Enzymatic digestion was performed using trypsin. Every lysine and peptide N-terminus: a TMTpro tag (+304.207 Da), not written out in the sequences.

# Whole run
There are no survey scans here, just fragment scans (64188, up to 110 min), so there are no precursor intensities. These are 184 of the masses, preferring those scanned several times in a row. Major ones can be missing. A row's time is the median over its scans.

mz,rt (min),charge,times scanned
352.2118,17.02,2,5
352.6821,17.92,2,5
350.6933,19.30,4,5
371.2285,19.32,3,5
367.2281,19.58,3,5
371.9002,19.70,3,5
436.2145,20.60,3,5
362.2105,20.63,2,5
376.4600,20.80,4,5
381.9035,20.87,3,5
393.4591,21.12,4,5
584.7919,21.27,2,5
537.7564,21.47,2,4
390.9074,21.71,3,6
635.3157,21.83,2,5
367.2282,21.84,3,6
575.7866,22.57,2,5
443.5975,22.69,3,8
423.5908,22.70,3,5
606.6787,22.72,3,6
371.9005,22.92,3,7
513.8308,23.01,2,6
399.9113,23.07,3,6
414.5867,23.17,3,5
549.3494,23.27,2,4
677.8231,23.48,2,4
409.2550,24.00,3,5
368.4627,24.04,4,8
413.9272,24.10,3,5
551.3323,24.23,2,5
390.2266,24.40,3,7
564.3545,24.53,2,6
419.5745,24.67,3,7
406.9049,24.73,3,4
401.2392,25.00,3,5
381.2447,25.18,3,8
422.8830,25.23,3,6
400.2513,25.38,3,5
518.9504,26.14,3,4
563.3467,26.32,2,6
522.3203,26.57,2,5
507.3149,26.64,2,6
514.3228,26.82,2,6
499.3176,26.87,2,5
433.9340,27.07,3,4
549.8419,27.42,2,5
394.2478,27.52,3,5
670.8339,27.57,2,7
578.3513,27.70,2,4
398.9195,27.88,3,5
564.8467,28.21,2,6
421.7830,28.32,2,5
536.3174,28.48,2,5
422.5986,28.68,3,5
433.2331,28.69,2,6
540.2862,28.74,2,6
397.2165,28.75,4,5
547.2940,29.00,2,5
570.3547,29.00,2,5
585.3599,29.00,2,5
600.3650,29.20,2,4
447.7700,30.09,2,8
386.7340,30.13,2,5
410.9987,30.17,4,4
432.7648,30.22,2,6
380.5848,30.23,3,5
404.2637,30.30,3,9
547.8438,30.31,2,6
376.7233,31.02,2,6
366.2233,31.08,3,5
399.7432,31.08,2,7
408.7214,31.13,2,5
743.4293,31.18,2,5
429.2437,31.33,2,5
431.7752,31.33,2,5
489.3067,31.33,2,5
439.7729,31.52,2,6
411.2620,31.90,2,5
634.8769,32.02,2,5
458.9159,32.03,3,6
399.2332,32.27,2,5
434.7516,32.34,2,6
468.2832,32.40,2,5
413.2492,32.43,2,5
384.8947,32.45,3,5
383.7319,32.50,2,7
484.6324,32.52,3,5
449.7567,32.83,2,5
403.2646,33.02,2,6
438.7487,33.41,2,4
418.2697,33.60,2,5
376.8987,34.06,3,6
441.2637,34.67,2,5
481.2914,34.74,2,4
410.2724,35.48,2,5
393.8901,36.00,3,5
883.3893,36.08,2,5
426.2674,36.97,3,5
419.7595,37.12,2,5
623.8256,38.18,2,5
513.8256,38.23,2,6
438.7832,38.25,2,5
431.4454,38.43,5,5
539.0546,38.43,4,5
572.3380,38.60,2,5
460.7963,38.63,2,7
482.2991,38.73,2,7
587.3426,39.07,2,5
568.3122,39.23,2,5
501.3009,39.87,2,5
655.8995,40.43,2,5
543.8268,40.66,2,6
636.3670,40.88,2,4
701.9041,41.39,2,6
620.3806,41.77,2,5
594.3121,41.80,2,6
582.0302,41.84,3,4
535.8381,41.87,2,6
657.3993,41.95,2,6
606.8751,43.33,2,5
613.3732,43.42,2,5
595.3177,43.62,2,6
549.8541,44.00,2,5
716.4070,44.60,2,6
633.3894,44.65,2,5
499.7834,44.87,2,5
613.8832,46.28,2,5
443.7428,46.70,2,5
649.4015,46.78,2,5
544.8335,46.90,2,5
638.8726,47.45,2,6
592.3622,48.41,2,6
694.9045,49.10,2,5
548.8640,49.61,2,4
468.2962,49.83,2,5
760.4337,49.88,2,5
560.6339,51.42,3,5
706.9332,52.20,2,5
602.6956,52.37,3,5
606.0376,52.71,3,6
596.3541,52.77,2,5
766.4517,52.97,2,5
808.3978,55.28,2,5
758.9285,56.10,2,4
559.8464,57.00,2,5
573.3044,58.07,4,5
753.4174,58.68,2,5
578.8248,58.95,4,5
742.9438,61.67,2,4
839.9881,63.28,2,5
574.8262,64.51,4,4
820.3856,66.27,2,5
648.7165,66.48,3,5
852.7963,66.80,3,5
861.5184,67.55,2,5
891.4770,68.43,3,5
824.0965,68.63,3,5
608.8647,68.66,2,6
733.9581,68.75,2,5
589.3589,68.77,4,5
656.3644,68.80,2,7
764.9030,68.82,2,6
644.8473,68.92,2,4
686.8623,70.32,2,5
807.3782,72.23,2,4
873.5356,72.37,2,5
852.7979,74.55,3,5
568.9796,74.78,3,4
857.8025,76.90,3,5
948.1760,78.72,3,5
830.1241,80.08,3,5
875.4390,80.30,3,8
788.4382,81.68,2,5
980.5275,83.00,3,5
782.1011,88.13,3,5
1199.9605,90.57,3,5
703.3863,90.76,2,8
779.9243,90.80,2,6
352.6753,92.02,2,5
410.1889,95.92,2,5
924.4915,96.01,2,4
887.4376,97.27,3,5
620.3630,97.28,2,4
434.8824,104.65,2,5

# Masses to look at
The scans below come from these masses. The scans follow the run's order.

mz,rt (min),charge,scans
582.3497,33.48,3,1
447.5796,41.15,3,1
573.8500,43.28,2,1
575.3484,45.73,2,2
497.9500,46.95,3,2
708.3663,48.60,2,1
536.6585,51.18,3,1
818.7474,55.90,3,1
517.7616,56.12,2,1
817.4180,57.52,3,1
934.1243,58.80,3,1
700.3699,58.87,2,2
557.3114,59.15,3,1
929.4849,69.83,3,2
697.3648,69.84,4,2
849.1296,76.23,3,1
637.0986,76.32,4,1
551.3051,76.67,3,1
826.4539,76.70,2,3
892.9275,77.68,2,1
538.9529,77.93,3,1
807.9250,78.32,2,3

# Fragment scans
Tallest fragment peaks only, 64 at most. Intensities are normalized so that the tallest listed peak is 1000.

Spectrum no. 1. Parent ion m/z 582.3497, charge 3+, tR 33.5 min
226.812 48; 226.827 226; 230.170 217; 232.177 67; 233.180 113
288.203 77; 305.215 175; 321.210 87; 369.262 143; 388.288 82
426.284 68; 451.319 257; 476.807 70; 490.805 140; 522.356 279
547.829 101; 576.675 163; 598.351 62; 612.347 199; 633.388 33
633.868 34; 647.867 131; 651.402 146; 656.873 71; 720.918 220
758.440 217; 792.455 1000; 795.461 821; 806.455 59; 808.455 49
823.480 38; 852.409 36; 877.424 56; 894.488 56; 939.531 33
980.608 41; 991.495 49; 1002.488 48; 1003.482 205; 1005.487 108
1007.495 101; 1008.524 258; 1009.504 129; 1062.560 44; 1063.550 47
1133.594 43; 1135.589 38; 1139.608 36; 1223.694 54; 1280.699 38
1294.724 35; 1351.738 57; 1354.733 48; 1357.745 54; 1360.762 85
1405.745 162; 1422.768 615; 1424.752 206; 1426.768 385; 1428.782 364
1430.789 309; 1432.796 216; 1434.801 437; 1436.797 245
What each peak is: 522.36 (y2); 1008.52 (y6); 451.32 (y1); 612.35 (b5++); 305.22 (whole tag); 576.68 (precursor-NH3+++); 651.40 (y3); 369.26 (b1++); 490.81 (b3++); 647.87 (b6++); 547.83 (b4++); 426.28 (b2++); 894.49 (y5); 1223.69 (b5); 991.50 (y6-NH3); 980.61 (b3); 1294.72 (b6); 633.39 (y3-H2O)
Putative IDs:
  KNENEAK - almost certain, 99%

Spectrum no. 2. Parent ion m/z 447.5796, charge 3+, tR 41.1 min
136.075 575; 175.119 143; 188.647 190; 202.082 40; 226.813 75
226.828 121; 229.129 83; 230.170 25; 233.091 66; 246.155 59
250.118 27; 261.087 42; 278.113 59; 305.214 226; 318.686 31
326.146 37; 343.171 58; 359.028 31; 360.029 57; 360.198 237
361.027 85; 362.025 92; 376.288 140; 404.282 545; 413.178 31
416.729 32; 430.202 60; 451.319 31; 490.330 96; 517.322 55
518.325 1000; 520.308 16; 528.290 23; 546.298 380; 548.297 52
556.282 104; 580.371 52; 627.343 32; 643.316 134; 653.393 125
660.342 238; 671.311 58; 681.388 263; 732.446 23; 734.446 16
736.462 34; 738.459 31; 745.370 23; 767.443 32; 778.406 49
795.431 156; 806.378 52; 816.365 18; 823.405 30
What each peak is: 518.33 (b2); 136.08 (Imm-Y); 404.28 (b1); 546.30 (y5); 681.39 (b3); 660.34 (y6); 360.20 (y3); 305.21 (whole tag); 795.43 (b4); 175.12 (y1); 376.29 (a1); 643.32 (y6-NH3); 653.39 (a3); 490.33 (a2); 229.13 (y2-NH3); 430.20 (y4-NH3); 278.11 (int(NY)); 246.16 (y2); 343.17 (y3-NH3); 806.38 (y7-NH3); 778.41 (b4-NH3); 202.08 (int(SN)); 823.41 (y7); 250.12 (int(NY-CO)); 528.29 (y5-H2O)
Putative IDs:
  VNYNVSNAR - almost certain, 99%

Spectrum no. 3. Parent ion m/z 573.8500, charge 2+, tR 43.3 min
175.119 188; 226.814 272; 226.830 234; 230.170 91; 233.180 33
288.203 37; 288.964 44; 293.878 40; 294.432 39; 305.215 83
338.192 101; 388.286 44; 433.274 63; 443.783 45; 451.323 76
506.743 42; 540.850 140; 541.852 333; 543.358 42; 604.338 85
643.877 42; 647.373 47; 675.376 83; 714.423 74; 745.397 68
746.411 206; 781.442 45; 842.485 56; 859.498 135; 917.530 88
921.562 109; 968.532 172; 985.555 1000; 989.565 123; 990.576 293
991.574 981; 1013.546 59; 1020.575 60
What each peak is: 746.41 (b5); 175.12 (y1); 859.50 (b6); 604.34 (b3); 675.38 (b4); 305.22 (whole tag); 714.42 (y7); 433.27 (b1); 543.36 (y5); 288.20 (y2)
Putative IDs:
  QGNAALLR - almost certain, 99%

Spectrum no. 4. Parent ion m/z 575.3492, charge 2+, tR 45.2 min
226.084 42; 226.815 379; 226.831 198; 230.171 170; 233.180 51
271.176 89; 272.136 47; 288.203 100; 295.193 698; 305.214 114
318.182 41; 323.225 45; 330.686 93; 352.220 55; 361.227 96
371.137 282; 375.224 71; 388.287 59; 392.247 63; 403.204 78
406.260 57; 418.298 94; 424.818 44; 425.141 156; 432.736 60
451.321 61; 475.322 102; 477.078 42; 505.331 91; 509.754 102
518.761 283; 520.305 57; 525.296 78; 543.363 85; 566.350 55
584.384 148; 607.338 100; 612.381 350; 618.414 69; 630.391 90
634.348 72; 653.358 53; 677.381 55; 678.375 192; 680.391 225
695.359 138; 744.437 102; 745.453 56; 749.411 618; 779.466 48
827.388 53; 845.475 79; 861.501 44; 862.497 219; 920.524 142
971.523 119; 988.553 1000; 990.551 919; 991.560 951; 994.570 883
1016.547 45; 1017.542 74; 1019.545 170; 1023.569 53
What each peak is: 749.41 (b5); 612.38 (y6-H2O); 862.50 (b6); 678.38 (b4); 305.21 (whole tag); 744.44 (y7); 607.34 (b3); 288.20 (y2); 630.39 (y6); 271.18 (y2-NH3); 543.36 (y5); 845.48 (b6-NH3); 406.26 (b1); 520.31 (b2); 566.35 (precursor-H2O++)
Putative IDs:
  TNSAAILR - almost certain, 99%

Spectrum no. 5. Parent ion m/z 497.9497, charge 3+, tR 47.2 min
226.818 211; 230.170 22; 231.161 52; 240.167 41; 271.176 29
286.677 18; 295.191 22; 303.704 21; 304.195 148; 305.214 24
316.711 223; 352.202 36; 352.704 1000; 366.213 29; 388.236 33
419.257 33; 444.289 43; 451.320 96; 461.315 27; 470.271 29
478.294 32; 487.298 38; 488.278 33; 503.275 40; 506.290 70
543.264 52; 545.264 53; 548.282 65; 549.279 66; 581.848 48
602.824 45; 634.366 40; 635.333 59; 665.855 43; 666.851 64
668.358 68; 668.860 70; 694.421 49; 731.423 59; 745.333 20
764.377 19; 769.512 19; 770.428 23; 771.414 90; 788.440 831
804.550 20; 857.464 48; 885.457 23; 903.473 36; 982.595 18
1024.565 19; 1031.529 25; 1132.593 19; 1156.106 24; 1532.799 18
What each peak is: 352.70 (b3++); 788.44 (y7); 771.41 (y7-NH3); 731.42 (y6); 231.16 (b1++); 602.82 (b8++); 634.37 (y5); 503.28 (b6++); 487.30 (y4); 903.47 (y8); 366.21 (y6++); 271.18 (y2-NH3); 470.27 (y4-NH3); 461.32 (b1); 1031.53 (y9); 305.21 (whole tag); 295.19 (b2++); 286.68 (b2-NH3++)
Putative IDs:
  RQN(+0.98)GPFAQIR - almost certain, 99%

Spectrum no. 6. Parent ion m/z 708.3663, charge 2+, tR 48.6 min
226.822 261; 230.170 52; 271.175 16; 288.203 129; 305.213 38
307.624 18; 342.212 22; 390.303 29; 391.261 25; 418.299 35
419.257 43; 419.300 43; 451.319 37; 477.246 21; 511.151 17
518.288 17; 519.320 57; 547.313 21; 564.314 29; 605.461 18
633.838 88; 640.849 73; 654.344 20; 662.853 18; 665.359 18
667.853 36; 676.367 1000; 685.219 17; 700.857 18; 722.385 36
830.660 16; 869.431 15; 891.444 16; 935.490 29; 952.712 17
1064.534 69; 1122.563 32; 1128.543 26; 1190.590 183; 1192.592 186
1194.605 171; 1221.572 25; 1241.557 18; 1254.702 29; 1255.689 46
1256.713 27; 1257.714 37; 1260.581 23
What each peak is: 676.37 (precursor-CH4SO++); 288.20 (y2); 1064.53 (b7-CH4SO); 519.32 (a2); 419.26 (b1); 305.21 (whole tag); 722.39 (y6); 564.31 (y4); 935.49 (b6-CH4SO); 1128.54 (b7); 391.26 (a1); 547.31 (b2); 665.36 (y5); 271.18 (y2-NH3); 869.43 (y7)
Putative IDs:
  NQM(+15.99)GTFEIR - highly likely, 90%

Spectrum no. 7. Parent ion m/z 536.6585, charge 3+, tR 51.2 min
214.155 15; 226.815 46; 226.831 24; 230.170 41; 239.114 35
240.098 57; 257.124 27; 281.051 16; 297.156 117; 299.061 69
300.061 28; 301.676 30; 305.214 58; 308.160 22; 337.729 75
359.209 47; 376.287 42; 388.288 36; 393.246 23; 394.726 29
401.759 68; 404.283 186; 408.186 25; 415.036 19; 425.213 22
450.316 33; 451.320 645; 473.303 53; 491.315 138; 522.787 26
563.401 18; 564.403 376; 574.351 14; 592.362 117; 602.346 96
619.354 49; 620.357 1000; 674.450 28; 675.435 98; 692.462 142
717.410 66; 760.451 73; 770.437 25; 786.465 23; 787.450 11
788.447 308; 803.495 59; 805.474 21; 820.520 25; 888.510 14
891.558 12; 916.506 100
What each peak is: 620.36 (b3); 451.32 (y1); 564.40 (y2); 788.45 (b5); 404.28 (b1); 692.46 (y3); 491.32 (b2); 592.36 (a3); 297.16 (int(PAQ)); 916.51 (b6); 675.44 (y3-NH3); 602.35 (b3-H2O); 760.45 (a5); 717.41 (b4); 803.50 (y4-NH3); 305.21 (whole tag); 473.30 (b2-H2O); 376.29 (a1); 674.45 (y3-H2O); 257.12 (int(QQ)); 820.52 (y4); 770.44 (b5-H2O); 425.21 (int(PAQQ)); 888.51 (a6); 891.56 (y5)
Putative IDs:
  VSEPAQQLK - almost certain, 99%

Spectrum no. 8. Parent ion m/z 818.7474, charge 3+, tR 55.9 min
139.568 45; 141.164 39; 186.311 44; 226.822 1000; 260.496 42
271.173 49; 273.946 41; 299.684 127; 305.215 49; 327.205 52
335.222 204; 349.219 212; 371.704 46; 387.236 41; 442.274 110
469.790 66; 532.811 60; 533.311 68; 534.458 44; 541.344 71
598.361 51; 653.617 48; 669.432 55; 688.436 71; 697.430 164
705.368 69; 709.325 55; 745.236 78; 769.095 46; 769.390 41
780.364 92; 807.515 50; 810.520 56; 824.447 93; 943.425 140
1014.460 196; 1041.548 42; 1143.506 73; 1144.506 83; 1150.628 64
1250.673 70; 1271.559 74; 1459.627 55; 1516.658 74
What each peak is: 349.22 (b4++); 1014.46 (y8); 697.43 (b4); 943.43 (y7); 299.68 (b3++); 442.27 (b1); 780.36 (y6); 1144.51 (y9 13C); 1516.66 (y13); 1271.56 (y10); 1143.51 (y9); 541.34 (b2); 533.31 (b8-H2O++ 13C); 469.79 (b6++); 532.81 (b8-H2O++); 810.52 (b5); 1459.63 (y12); 709.33 (y5); 669.43 (a4); 598.36 (b3); 271.17 (b2++); 305.22 (whole tag)
Putative IDs:
  HVGVLQGSTQEAYANETW(+3.99)R - highly likely, 85%

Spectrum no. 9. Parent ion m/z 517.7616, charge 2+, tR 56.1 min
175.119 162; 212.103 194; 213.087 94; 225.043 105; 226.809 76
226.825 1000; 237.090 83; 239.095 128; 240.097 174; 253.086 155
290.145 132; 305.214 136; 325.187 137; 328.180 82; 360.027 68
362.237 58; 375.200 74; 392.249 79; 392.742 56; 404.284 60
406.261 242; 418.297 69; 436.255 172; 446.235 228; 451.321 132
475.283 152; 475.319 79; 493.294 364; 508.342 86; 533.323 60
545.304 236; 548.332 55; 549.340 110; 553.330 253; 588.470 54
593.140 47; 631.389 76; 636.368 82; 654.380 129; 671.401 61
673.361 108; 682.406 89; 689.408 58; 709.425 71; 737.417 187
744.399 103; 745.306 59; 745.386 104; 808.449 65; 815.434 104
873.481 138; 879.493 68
What each peak is: nothing assigned
Putative IDs: no confident match
Part of the spectrum fits: STPFAAQVAAER, charge 3, m/z 517.95; its peaks: 175.12 (y1); 375.20 (y3); 446.24 (y4); 493.29 (b2); 545.30 (y5); 673.36 (y6); 737.42 (b4); 744.40 (y7); 808.45 (b5); 815.43 (y8); 879.49 (b6)

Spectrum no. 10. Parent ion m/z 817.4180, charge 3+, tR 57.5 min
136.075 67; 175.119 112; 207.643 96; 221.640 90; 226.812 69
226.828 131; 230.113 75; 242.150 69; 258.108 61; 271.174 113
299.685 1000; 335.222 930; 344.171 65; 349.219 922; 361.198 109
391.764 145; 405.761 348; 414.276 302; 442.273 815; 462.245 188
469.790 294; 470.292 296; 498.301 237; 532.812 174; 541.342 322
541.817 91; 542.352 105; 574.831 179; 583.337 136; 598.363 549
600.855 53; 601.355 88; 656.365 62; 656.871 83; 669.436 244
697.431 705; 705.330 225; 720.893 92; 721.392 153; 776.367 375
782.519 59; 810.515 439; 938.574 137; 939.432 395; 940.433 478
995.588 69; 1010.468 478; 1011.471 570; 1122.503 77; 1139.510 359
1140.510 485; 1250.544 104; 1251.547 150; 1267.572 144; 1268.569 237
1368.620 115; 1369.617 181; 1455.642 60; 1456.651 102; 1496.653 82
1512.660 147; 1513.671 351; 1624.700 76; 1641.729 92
Compared with scan 8, this peptide measures about 3.99 Da lighter. The peaks in common include that scan's b2, b2++, b3, b3++, b4, b4++, b5 and b6++. Shifted by that mass: scan 8's y5 to 705.33, y6 to 776.37, y7 to 939.43, y8 to 1010.47, y9 to 1139.51.
What each peak is: 299.69 (b3++); 349.22 (b4++); 442.27 (b1); 697.43 (b4); 1011.47 (y8 13C); 598.36 (b3); 1140.51 (y9 13C); 1010.47 (y8); 810.52 (b5); 939.43 (y7); 776.37 (y6); 1139.51 (y9); 405.76 (b5++); 541.34 (b2); 414.28 (a1); 470.29 (b6++ 13C); 469.79 (b6++); 669.44 (a4); 498.30 (b7++); 705.33 (y5); 462.25 (y3); 1369.62 (y11 13C); 532.81 (b8-H2O++); 721.39 (b11++ 13C); 1251.55 (y10-NH3 13C); 1512.66 (y13); 1267.57 (y10); 938.57 (b6); 583.34 (b9-H2O++); 1368.62 (y11); 271.17 (b2++); 175.12 (y1); 361.20 (y2); 1250.54 (y10-NH3); 1456.65 (y12 13C); 720.89 (b11++); 541.82 (b8++); 221.64 (b1++); 656.87 (b10++ 13C); 230.11 (int(TQ)); 242.15 (int(LQ)); 995.59 (b7); 136.08 (Imm-Y); 344.17 (y2-NH3); 656.37 (b10++); 258.11 (int(QE)); 1455.64 (y12); 782.52 (a5)
Putative IDs:
  HVGVLQGSTQEAYANETWR - almost certain, 99%

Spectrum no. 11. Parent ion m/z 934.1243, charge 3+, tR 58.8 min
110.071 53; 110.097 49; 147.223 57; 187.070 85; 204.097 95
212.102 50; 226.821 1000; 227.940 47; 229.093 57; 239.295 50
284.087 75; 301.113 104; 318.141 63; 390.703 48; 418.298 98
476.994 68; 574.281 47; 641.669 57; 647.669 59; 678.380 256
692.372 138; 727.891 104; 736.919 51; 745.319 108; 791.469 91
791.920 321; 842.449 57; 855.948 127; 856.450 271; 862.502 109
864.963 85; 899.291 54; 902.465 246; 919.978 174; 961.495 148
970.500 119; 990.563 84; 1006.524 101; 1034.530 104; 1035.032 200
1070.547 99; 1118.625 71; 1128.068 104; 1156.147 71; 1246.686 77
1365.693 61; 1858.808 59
What each peak is: 791.92 (b11++); 678.38 (b3); 1035.03 (b16++ 13C); 919.98 (b13++); 961.50 (b14-H2O++); 692.37 (b9++); 855.95 (b12++); 970.50 (b14++); 862.50 (b5); 301.11 (y3-NH3); 1034.53 (b16++); 727.89 (b10++); 418.30 (b1); 204.10 (y2); 791.47 (b4); 187.07 (y2-NH3); 990.56 (b6); 1246.69 (b8); 1118.63 (b7); 318.14 (y3); 229.09 (int(NN)); 110.07 (Imm-H)
Putative IDs:
  LMEIAQQQHAQQQTAGADASANNA - almost certain, 99%

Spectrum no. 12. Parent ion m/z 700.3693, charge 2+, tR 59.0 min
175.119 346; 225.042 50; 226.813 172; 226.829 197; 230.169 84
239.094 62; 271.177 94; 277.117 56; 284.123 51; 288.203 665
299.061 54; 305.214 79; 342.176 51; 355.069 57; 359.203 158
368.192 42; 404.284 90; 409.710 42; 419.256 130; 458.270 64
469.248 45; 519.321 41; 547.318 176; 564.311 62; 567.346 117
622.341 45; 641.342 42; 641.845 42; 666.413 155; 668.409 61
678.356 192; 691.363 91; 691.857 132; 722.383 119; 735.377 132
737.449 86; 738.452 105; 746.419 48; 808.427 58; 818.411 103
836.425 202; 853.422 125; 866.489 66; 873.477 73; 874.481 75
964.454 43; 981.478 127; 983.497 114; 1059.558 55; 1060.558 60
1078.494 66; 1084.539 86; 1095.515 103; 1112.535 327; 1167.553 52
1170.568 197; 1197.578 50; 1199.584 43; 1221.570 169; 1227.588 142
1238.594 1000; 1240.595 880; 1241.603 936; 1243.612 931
Against scan 6, this peptide measures about 15.99 Da lighter. Shared peaks include scan 6's b1, b2, y2, y4 and y6. Moved by the same mass: scan 6's b7 to 1112.54, y7 to 853.42.
What each peak is: 288.20 (y2); 175.12 (y1); 1112.54 (b7); 836.43 (b5); 678.36 (b3); 547.32 (b2); 735.38 (b4); 691.86 (precursor-NH3++); 419.26 (b1); 981.48 (y8); 853.42 (y7); 722.38 (y6); 983.50 (b6); 1095.52 (b7-NH3); 818.41 (b5-H2O); 271.18 (y2-NH3); 691.36 (precursor-H2O++); 1084.54 (a7); 305.21 (whole tag); 564.31 (y4); 808.43 (a5); 964.45 (y8-NH3); 519.32 (a2)
Putative IDs:
  NQMGTFEIR - almost certain, 99%
Looks chimeric with: VYVAETAGQGASTVVPSR, charge 3, m/z 699.38; its peaks: 359.20 (y3); 458.27 (y4); 567.35 (b2); 666.41 (b3); 737.45 (b4); 866.49 (b5); 873.48 (y9)

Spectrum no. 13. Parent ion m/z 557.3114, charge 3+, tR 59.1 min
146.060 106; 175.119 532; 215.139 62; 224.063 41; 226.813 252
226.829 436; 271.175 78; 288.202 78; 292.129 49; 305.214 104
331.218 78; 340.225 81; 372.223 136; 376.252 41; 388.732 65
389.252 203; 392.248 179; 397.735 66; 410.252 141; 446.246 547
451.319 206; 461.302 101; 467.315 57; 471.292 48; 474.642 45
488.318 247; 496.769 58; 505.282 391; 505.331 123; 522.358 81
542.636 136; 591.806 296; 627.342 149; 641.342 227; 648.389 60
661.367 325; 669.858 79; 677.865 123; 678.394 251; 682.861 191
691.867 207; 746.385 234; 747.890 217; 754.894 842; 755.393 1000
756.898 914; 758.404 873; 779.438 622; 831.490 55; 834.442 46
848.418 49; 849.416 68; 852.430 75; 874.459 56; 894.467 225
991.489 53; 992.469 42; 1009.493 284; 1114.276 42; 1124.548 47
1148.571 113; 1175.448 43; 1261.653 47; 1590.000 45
What each peak is: 779.44 (y6); 446.25 (b5++); 175.12 (y1); 661.37 (y5-NH3); 591.81 (b7++); 1009.49 (y8); 678.39 (y5); 488.32 (y4); 641.34 (b8++); 894.47 (y7); 691.87 (b9++); 389.25 (y3); 682.86 (b9-H2O++); 392.25 (b1); 372.22 (y3-NH3); 505.33 (b2); 1148.57 (y9-NH3); 305.21 (whole tag); 288.20 (y2); 271.18 (y2-NH3); 331.22 (b3++); 388.73 (b4++); 215.14 (int(TL)); 496.77 (b6++); 874.46 (b5-NH3); 991.49 (y8-H2O); 292.13 (int(TW(+3.99))); 471.29 (y4-NH3); 1261.65 (y10-NH3); 992.47 (y8-NH3)
Putative IDs:
  SLRDDTW(+3.99)VTLR - highly likely, 90%

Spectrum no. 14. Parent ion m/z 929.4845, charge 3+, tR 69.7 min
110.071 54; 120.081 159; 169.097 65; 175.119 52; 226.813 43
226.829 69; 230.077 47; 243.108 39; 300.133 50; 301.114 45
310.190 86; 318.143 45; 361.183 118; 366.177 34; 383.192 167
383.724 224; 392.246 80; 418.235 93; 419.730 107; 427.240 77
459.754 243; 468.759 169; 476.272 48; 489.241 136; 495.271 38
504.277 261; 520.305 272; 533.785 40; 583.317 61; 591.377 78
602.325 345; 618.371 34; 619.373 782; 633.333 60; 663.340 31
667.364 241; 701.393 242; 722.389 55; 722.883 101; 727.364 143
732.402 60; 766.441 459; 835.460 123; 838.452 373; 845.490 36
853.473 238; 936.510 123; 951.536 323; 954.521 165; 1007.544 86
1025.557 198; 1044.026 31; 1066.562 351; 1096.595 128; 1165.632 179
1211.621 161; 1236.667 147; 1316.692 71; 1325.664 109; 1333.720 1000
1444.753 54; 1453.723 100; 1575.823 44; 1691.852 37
What each peak is: 1333.72 (y12); 619.37 (b3); 766.44 (b4); 838.45 (y7); 1066.56 (y9); 602.33 (y5); 951.54 (y8); 520.31 (b2); 701.39 (y6); 667.36 (y12++); 853.47 (b5); 1025.56 (b7); 1165.63 (y10); 383.19 (int(PAVD)); 954.52 (b6); 1211.62 (b9); 120.08 (Imm-F); 1236.67 (y11); 489.24 (y4); 1096.60 (b8); 835.46 (b5-H2O); 936.51 (b6-H2O); 361.18 (y3); 1325.66 (b10); 419.73 (y7++); 722.88 (y13-NH3++); 1453.72 (b11); 1007.54 (b7-H2O); 392.25 (b1); 591.38 (a3); 1316.69 (y12-NH3); 169.10 (int(PA)); 583.32 (y10++); 633.33 (int(PAVDIH)); 722.39 (y13-H2O++); 110.07 (Imm-H); 1444.75 (y13-NH3); 175.12 (y1); 476.27 (y8++); 230.08 (int(DN)); 301.11 (int(ADN)); 1575.82 (y14); 533.79 (y9++); 243.11 (int(NQ)); 366.18 (int(DIH))
Putative IDs:
  SQVFSTAADNQPAVDIHVLQGER - almost certain, 99%

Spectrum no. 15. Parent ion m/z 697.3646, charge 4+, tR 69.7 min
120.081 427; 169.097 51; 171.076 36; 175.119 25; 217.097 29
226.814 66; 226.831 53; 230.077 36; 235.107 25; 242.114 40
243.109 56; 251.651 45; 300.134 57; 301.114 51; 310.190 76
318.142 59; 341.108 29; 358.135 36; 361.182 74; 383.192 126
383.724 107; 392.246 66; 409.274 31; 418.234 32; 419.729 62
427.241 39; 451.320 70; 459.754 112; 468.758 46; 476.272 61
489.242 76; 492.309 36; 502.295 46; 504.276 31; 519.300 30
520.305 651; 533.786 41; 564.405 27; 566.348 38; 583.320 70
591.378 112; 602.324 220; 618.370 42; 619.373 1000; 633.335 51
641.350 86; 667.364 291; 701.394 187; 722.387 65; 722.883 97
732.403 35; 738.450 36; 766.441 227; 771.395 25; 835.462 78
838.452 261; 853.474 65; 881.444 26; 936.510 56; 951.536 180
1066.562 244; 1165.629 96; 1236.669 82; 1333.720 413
The same neutral mass as scan 14, at another charge and at about the same time. Shared peaks include that scan's y8++, y9, y9++, y10, y10++, y11, y12 and y12++.
What each peak is: 619.37 (b3); 520.31 (b2); 120.08 (Imm-F); 1333.72 (y12); 667.36 (y12++); 838.45 (y7); 1066.56 (y9); 766.44 (b4); 602.32 (y5); 701.39 (y6); 951.54 (y8); 383.19 (int(PAVD)); 591.38 (a3); 722.88 (y13-NH3++); 1165.63 (y10); 1236.67 (y11); 835.46 (b5-H2O); 489.24 (y4); 361.18 (y3); 583.32 (y10++); 392.25 (b1); 722.39 (y13-H2O++); 853.47 (b5); 419.73 (y7++); 476.27 (y8++); 243.11 (int(NQ)); 936.51 (b6-H2O); 301.11 (int(ADN)); 169.10 (int(PA)); 633.34 (int(PAVDIH)); 502.30 (b2-H2O); 533.79 (y9++); 358.14 (int(DNQ)); 738.45 (a4); 492.31 (a2); 230.08 (int(DN)); 217.10 (int(FS-H2O)); 881.44 (y16++); 175.12 (y1); 235.11 (int(FS))
Putative IDs:
  SQVFSTAADNQPAVDIHVLQGER - almost certain, 99%

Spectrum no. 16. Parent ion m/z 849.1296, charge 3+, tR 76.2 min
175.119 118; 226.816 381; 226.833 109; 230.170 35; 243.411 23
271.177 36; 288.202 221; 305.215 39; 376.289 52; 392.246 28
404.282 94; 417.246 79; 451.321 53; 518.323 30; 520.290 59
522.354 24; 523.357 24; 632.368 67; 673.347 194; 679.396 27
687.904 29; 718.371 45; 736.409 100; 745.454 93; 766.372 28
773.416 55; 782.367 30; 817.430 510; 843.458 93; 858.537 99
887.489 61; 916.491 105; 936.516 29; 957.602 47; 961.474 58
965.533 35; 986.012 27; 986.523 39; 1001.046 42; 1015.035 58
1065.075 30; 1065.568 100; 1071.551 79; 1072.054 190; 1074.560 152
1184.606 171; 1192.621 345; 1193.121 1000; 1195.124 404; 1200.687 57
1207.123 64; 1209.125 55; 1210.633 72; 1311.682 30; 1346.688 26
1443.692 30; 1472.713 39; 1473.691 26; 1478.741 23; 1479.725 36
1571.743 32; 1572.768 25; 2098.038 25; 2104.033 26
What each peak is: 288.20 (y2); 673.35 (y12++); 1072.05 (y20++ 13C); 1074.56 (y10); 175.12 (y1); 736.41 (b11++); 858.54 (b6); 404.28 (b1); 745.45 (b5); 843.46 (precursor-NH3+++); 1071.55 (y20++); 417.25 (y3); 632.37 (b4); 961.47 (y9); 1200.69 (b9); 773.42 (y7); 376.29 (a1); 957.60 (b7); 305.22 (whole tag); 271.18 (y2-NH3); 1571.74 (y14-NH3); 518.32 (b2); 1065.08 (b18++); 1443.69 (y13-NH3); 936.52 (b15++); 986.01 (y18++)
Putative IDs:
  VNGGLLVQDRDLGMVGAEELR - almost certain, 99%

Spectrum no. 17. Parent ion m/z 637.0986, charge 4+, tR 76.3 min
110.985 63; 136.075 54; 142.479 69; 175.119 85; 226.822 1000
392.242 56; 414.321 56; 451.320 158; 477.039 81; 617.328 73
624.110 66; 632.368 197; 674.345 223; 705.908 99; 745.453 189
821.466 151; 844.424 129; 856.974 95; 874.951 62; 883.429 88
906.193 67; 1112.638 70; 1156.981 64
Same neutral mass as scan 16, at another charge and at about the same time. Shared peaks include that scan's b4, b5 and y1.
What each peak is: 674.35 (y6); 632.37 (b4); 745.45 (b5); 821.47 (b13++); 844.42 (y15++); 175.12 (y1); 617.33 (y5)
Putative IDs:
  VNGGLLVQDRDLGMVGAEELR - highly likely, 90%

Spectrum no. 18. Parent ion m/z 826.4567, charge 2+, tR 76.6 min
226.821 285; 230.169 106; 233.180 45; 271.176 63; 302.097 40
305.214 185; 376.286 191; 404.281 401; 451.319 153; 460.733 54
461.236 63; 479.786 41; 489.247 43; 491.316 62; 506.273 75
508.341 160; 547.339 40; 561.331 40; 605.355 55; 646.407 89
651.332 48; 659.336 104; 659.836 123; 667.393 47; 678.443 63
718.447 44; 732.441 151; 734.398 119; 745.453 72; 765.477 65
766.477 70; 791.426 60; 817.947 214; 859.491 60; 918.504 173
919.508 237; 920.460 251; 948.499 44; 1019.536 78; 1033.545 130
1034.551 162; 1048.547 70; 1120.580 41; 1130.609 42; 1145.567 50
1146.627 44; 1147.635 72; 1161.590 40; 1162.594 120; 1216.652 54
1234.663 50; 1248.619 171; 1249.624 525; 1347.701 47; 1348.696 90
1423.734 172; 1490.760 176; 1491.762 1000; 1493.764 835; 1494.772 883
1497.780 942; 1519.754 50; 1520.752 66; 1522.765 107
What each peak is: 404.28 (b1); 920.46 (b6); 376.29 (a1); 305.21 (whole tag); 918.50 (y8); 1248.62 (y11); 1034.55 (b7 13C); 732.44 (y6); 1033.55 (b7); 734.40 (b4); 506.27 (y4); 271.18 (y2-NH3); 491.32 (b2); 791.43 (b5); 605.36 (b3); 1146.63 (b8); 489.25 (y4-NH3); 1161.59 (y10)
Putative IDs:
  VSNEGELISMIR - about even, 60%
  VSNEGELIAM(+15.99)IR - less likely, 30%

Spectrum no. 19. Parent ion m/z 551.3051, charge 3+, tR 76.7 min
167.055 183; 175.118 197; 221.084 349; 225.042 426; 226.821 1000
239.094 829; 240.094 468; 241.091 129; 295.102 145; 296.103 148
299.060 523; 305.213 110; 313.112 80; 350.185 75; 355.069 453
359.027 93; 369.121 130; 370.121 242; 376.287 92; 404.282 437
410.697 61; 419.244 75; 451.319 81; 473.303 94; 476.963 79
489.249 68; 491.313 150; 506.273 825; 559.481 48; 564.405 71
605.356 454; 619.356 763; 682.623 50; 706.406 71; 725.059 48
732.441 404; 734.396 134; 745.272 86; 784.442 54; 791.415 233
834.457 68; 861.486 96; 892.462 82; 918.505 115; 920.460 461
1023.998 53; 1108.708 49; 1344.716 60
What each peak is: 506.27 (y4); 619.36 (y5); 920.46 (b6); 605.36 (b3); 404.28 (b1); 732.44 (y6); 791.42 (b5); 175.12 (y1); 491.31 (b2); 734.40 (b4); 918.51 (y8); 305.21 (whole tag); 861.49 (y7); 473.30 (b2-H2O); 376.29 (a1); 892.46 (a6); 706.41 (a4); 489.25 (y4-NH3)
Putative IDs:
  VSNEGELIAM(+15.99)IR - about even, 55%
  VSNEGELISMIR - less likely, 35%

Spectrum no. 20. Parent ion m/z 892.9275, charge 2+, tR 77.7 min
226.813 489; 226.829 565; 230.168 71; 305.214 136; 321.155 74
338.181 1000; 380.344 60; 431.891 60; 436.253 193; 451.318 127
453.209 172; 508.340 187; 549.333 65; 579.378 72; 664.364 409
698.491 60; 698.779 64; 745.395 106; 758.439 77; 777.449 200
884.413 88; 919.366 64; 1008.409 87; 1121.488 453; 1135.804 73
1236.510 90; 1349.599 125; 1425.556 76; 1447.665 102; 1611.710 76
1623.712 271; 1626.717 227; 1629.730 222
What each peak is: 338.18 (y2); 1121.49 (y8); 664.36 (b3); 777.45 (b4); 436.25 (b1); 453.21 (y3); 305.21 (whole tag); 1349.60 (y10); 1447.67 (b9); 1236.51 (y9); 884.41 (precursor-NH3++); 1008.41 (y7); 321.16 (y2-NH3); 549.33 (b2)
Putative IDs:
  MLDIYNYDDYR - almost certain, 99%

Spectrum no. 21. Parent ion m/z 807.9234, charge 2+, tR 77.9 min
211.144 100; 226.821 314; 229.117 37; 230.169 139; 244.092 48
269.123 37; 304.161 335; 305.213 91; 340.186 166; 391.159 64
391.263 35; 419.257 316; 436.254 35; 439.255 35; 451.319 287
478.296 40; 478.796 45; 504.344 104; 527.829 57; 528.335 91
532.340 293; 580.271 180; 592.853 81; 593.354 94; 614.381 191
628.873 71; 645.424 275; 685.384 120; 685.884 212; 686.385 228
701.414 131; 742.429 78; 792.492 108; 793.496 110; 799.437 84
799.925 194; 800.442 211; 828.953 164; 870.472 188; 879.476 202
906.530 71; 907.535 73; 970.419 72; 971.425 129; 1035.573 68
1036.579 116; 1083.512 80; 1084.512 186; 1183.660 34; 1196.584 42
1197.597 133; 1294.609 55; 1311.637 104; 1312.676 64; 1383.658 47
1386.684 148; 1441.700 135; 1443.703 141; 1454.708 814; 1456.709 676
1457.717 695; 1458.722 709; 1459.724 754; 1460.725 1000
What each peak is: 304.16 (y2); 419.26 (b1); 532.34 (b2); 645.42 (b3); 580.27 (y4); 793.50 (b4 13C); 792.49 (b4); 504.34 (a2); 305.21 (whole tag); 1083.51 (y8); 907.54 (b5 13C); 970.42 (y7); 906.53 (b5); 1035.57 (b6); 1196.58 (y9); 391.26 (a1)
Putative IDs:
  NIIFNEFEER - almost certain, 99%

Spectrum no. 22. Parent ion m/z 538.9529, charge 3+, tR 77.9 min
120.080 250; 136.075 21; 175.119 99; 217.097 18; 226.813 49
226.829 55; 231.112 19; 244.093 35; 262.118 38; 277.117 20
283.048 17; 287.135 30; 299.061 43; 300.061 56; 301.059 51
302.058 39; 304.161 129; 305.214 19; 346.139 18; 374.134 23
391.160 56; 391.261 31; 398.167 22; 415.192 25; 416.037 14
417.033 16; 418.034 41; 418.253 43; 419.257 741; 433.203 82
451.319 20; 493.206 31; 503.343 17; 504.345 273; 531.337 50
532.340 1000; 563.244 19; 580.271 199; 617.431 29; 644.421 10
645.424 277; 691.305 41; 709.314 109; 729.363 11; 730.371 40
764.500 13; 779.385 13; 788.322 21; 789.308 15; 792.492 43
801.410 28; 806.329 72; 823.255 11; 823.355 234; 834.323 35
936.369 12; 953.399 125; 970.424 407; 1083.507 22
Same neutral mass as scan 21, in a different charge state and at about the same time. The peaks in common include that scan's b1, b2, b3, b4, y2, y4, y7 and y8.
What each peak is: 532.34 (b2); 419.26 (b1); 970.42 (y7); 645.42 (b3); 504.35 (a2); 120.08 (Imm-F); 823.36 (y6); 580.27 (y4); 304.16 (y2); 953.40 (y7-NH3); 709.31 (y5); 175.12 (y1); 433.20 (y3); 806.33 (y6-NH3); 391.16 (int(FNE)); 792.49 (b4); 691.31 (y5-H2O); 262.12 (int(FN)); 244.09 (int(NE)); 391.26 (a1); 287.14 (y2-NH3); 617.43 (a3); 415.19 (y3-H2O); 1083.51 (y8); 277.12 (int(EF)); 563.24 (y4-NH3); 305.21 (whole tag); 764.50 (a4)
Putative IDs:
  NIIFNEFEER - almost certain, 99%

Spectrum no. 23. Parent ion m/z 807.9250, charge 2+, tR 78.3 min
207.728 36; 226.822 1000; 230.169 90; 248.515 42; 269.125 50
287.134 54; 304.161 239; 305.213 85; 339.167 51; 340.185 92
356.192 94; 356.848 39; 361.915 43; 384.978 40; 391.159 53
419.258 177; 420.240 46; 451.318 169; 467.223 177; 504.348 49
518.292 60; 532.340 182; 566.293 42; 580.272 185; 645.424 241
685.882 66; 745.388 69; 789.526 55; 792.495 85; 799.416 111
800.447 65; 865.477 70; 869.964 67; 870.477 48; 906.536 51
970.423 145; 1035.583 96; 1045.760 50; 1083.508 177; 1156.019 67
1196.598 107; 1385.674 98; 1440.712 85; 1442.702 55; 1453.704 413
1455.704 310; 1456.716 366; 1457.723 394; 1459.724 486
Same neutral mass as scan 22, in a different charge state and at about the same time. Shared peaks include scan 22's b1, b2, b3, b4, y2, y4, y7 and y8.
What each peak is: 645.42 (b3); 304.16 (y2); 580.27 (y4); 532.34 (b2); 1083.51 (y8); 419.26 (b1); 970.42 (y7); 799.42 (precursor-NH3++); 1196.60 (y9); 1035.58 (b6); 305.21 (whole tag); 792.50 (b4); 287.13 (y2-NH3); 391.16 (int(FNE)); 906.54 (b5); 504.35 (a2)
Putative IDs:
  NIIFNEFEER - almost certain, 99%

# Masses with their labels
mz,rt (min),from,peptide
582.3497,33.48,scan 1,KNENEAK
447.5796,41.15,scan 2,VNYNVSNAR
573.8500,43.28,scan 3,QGNAALLR
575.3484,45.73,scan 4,TNSAAILR
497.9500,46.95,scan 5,RQN(+0.98)GPFAQIR
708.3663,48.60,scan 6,NQM(+15.99)GTFEIR
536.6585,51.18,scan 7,VSEPAQQLK
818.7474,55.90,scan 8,HVGVLQGSTQEAYANETW(+3.99)R
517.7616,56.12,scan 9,not assigned
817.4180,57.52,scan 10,HVGVLQGSTQEAYANETWR
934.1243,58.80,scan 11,LMEIAQQQHAQQQTAGADASANNA
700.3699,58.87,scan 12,NQMGTFEIR
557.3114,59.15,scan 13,SLRDDTW(+3.99)VTLR
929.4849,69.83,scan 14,SQVFSTAADNQPAVDIHVLQGER
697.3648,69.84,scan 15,SQVFSTAADNQPAVDIHVLQGER
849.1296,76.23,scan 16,VNGGLLVQDRDLGMVGAEELR
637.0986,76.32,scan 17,VNGGLLVQDRDLGMVGAEELR
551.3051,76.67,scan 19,VSNEGELIAM(+15.99)IR (uncertain)
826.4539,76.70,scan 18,VSNEGELISMIR (uncertain)
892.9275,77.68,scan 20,MLDIYNYDDYR
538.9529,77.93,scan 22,NIIFNEFEER
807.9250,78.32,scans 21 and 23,NIIFNEFEER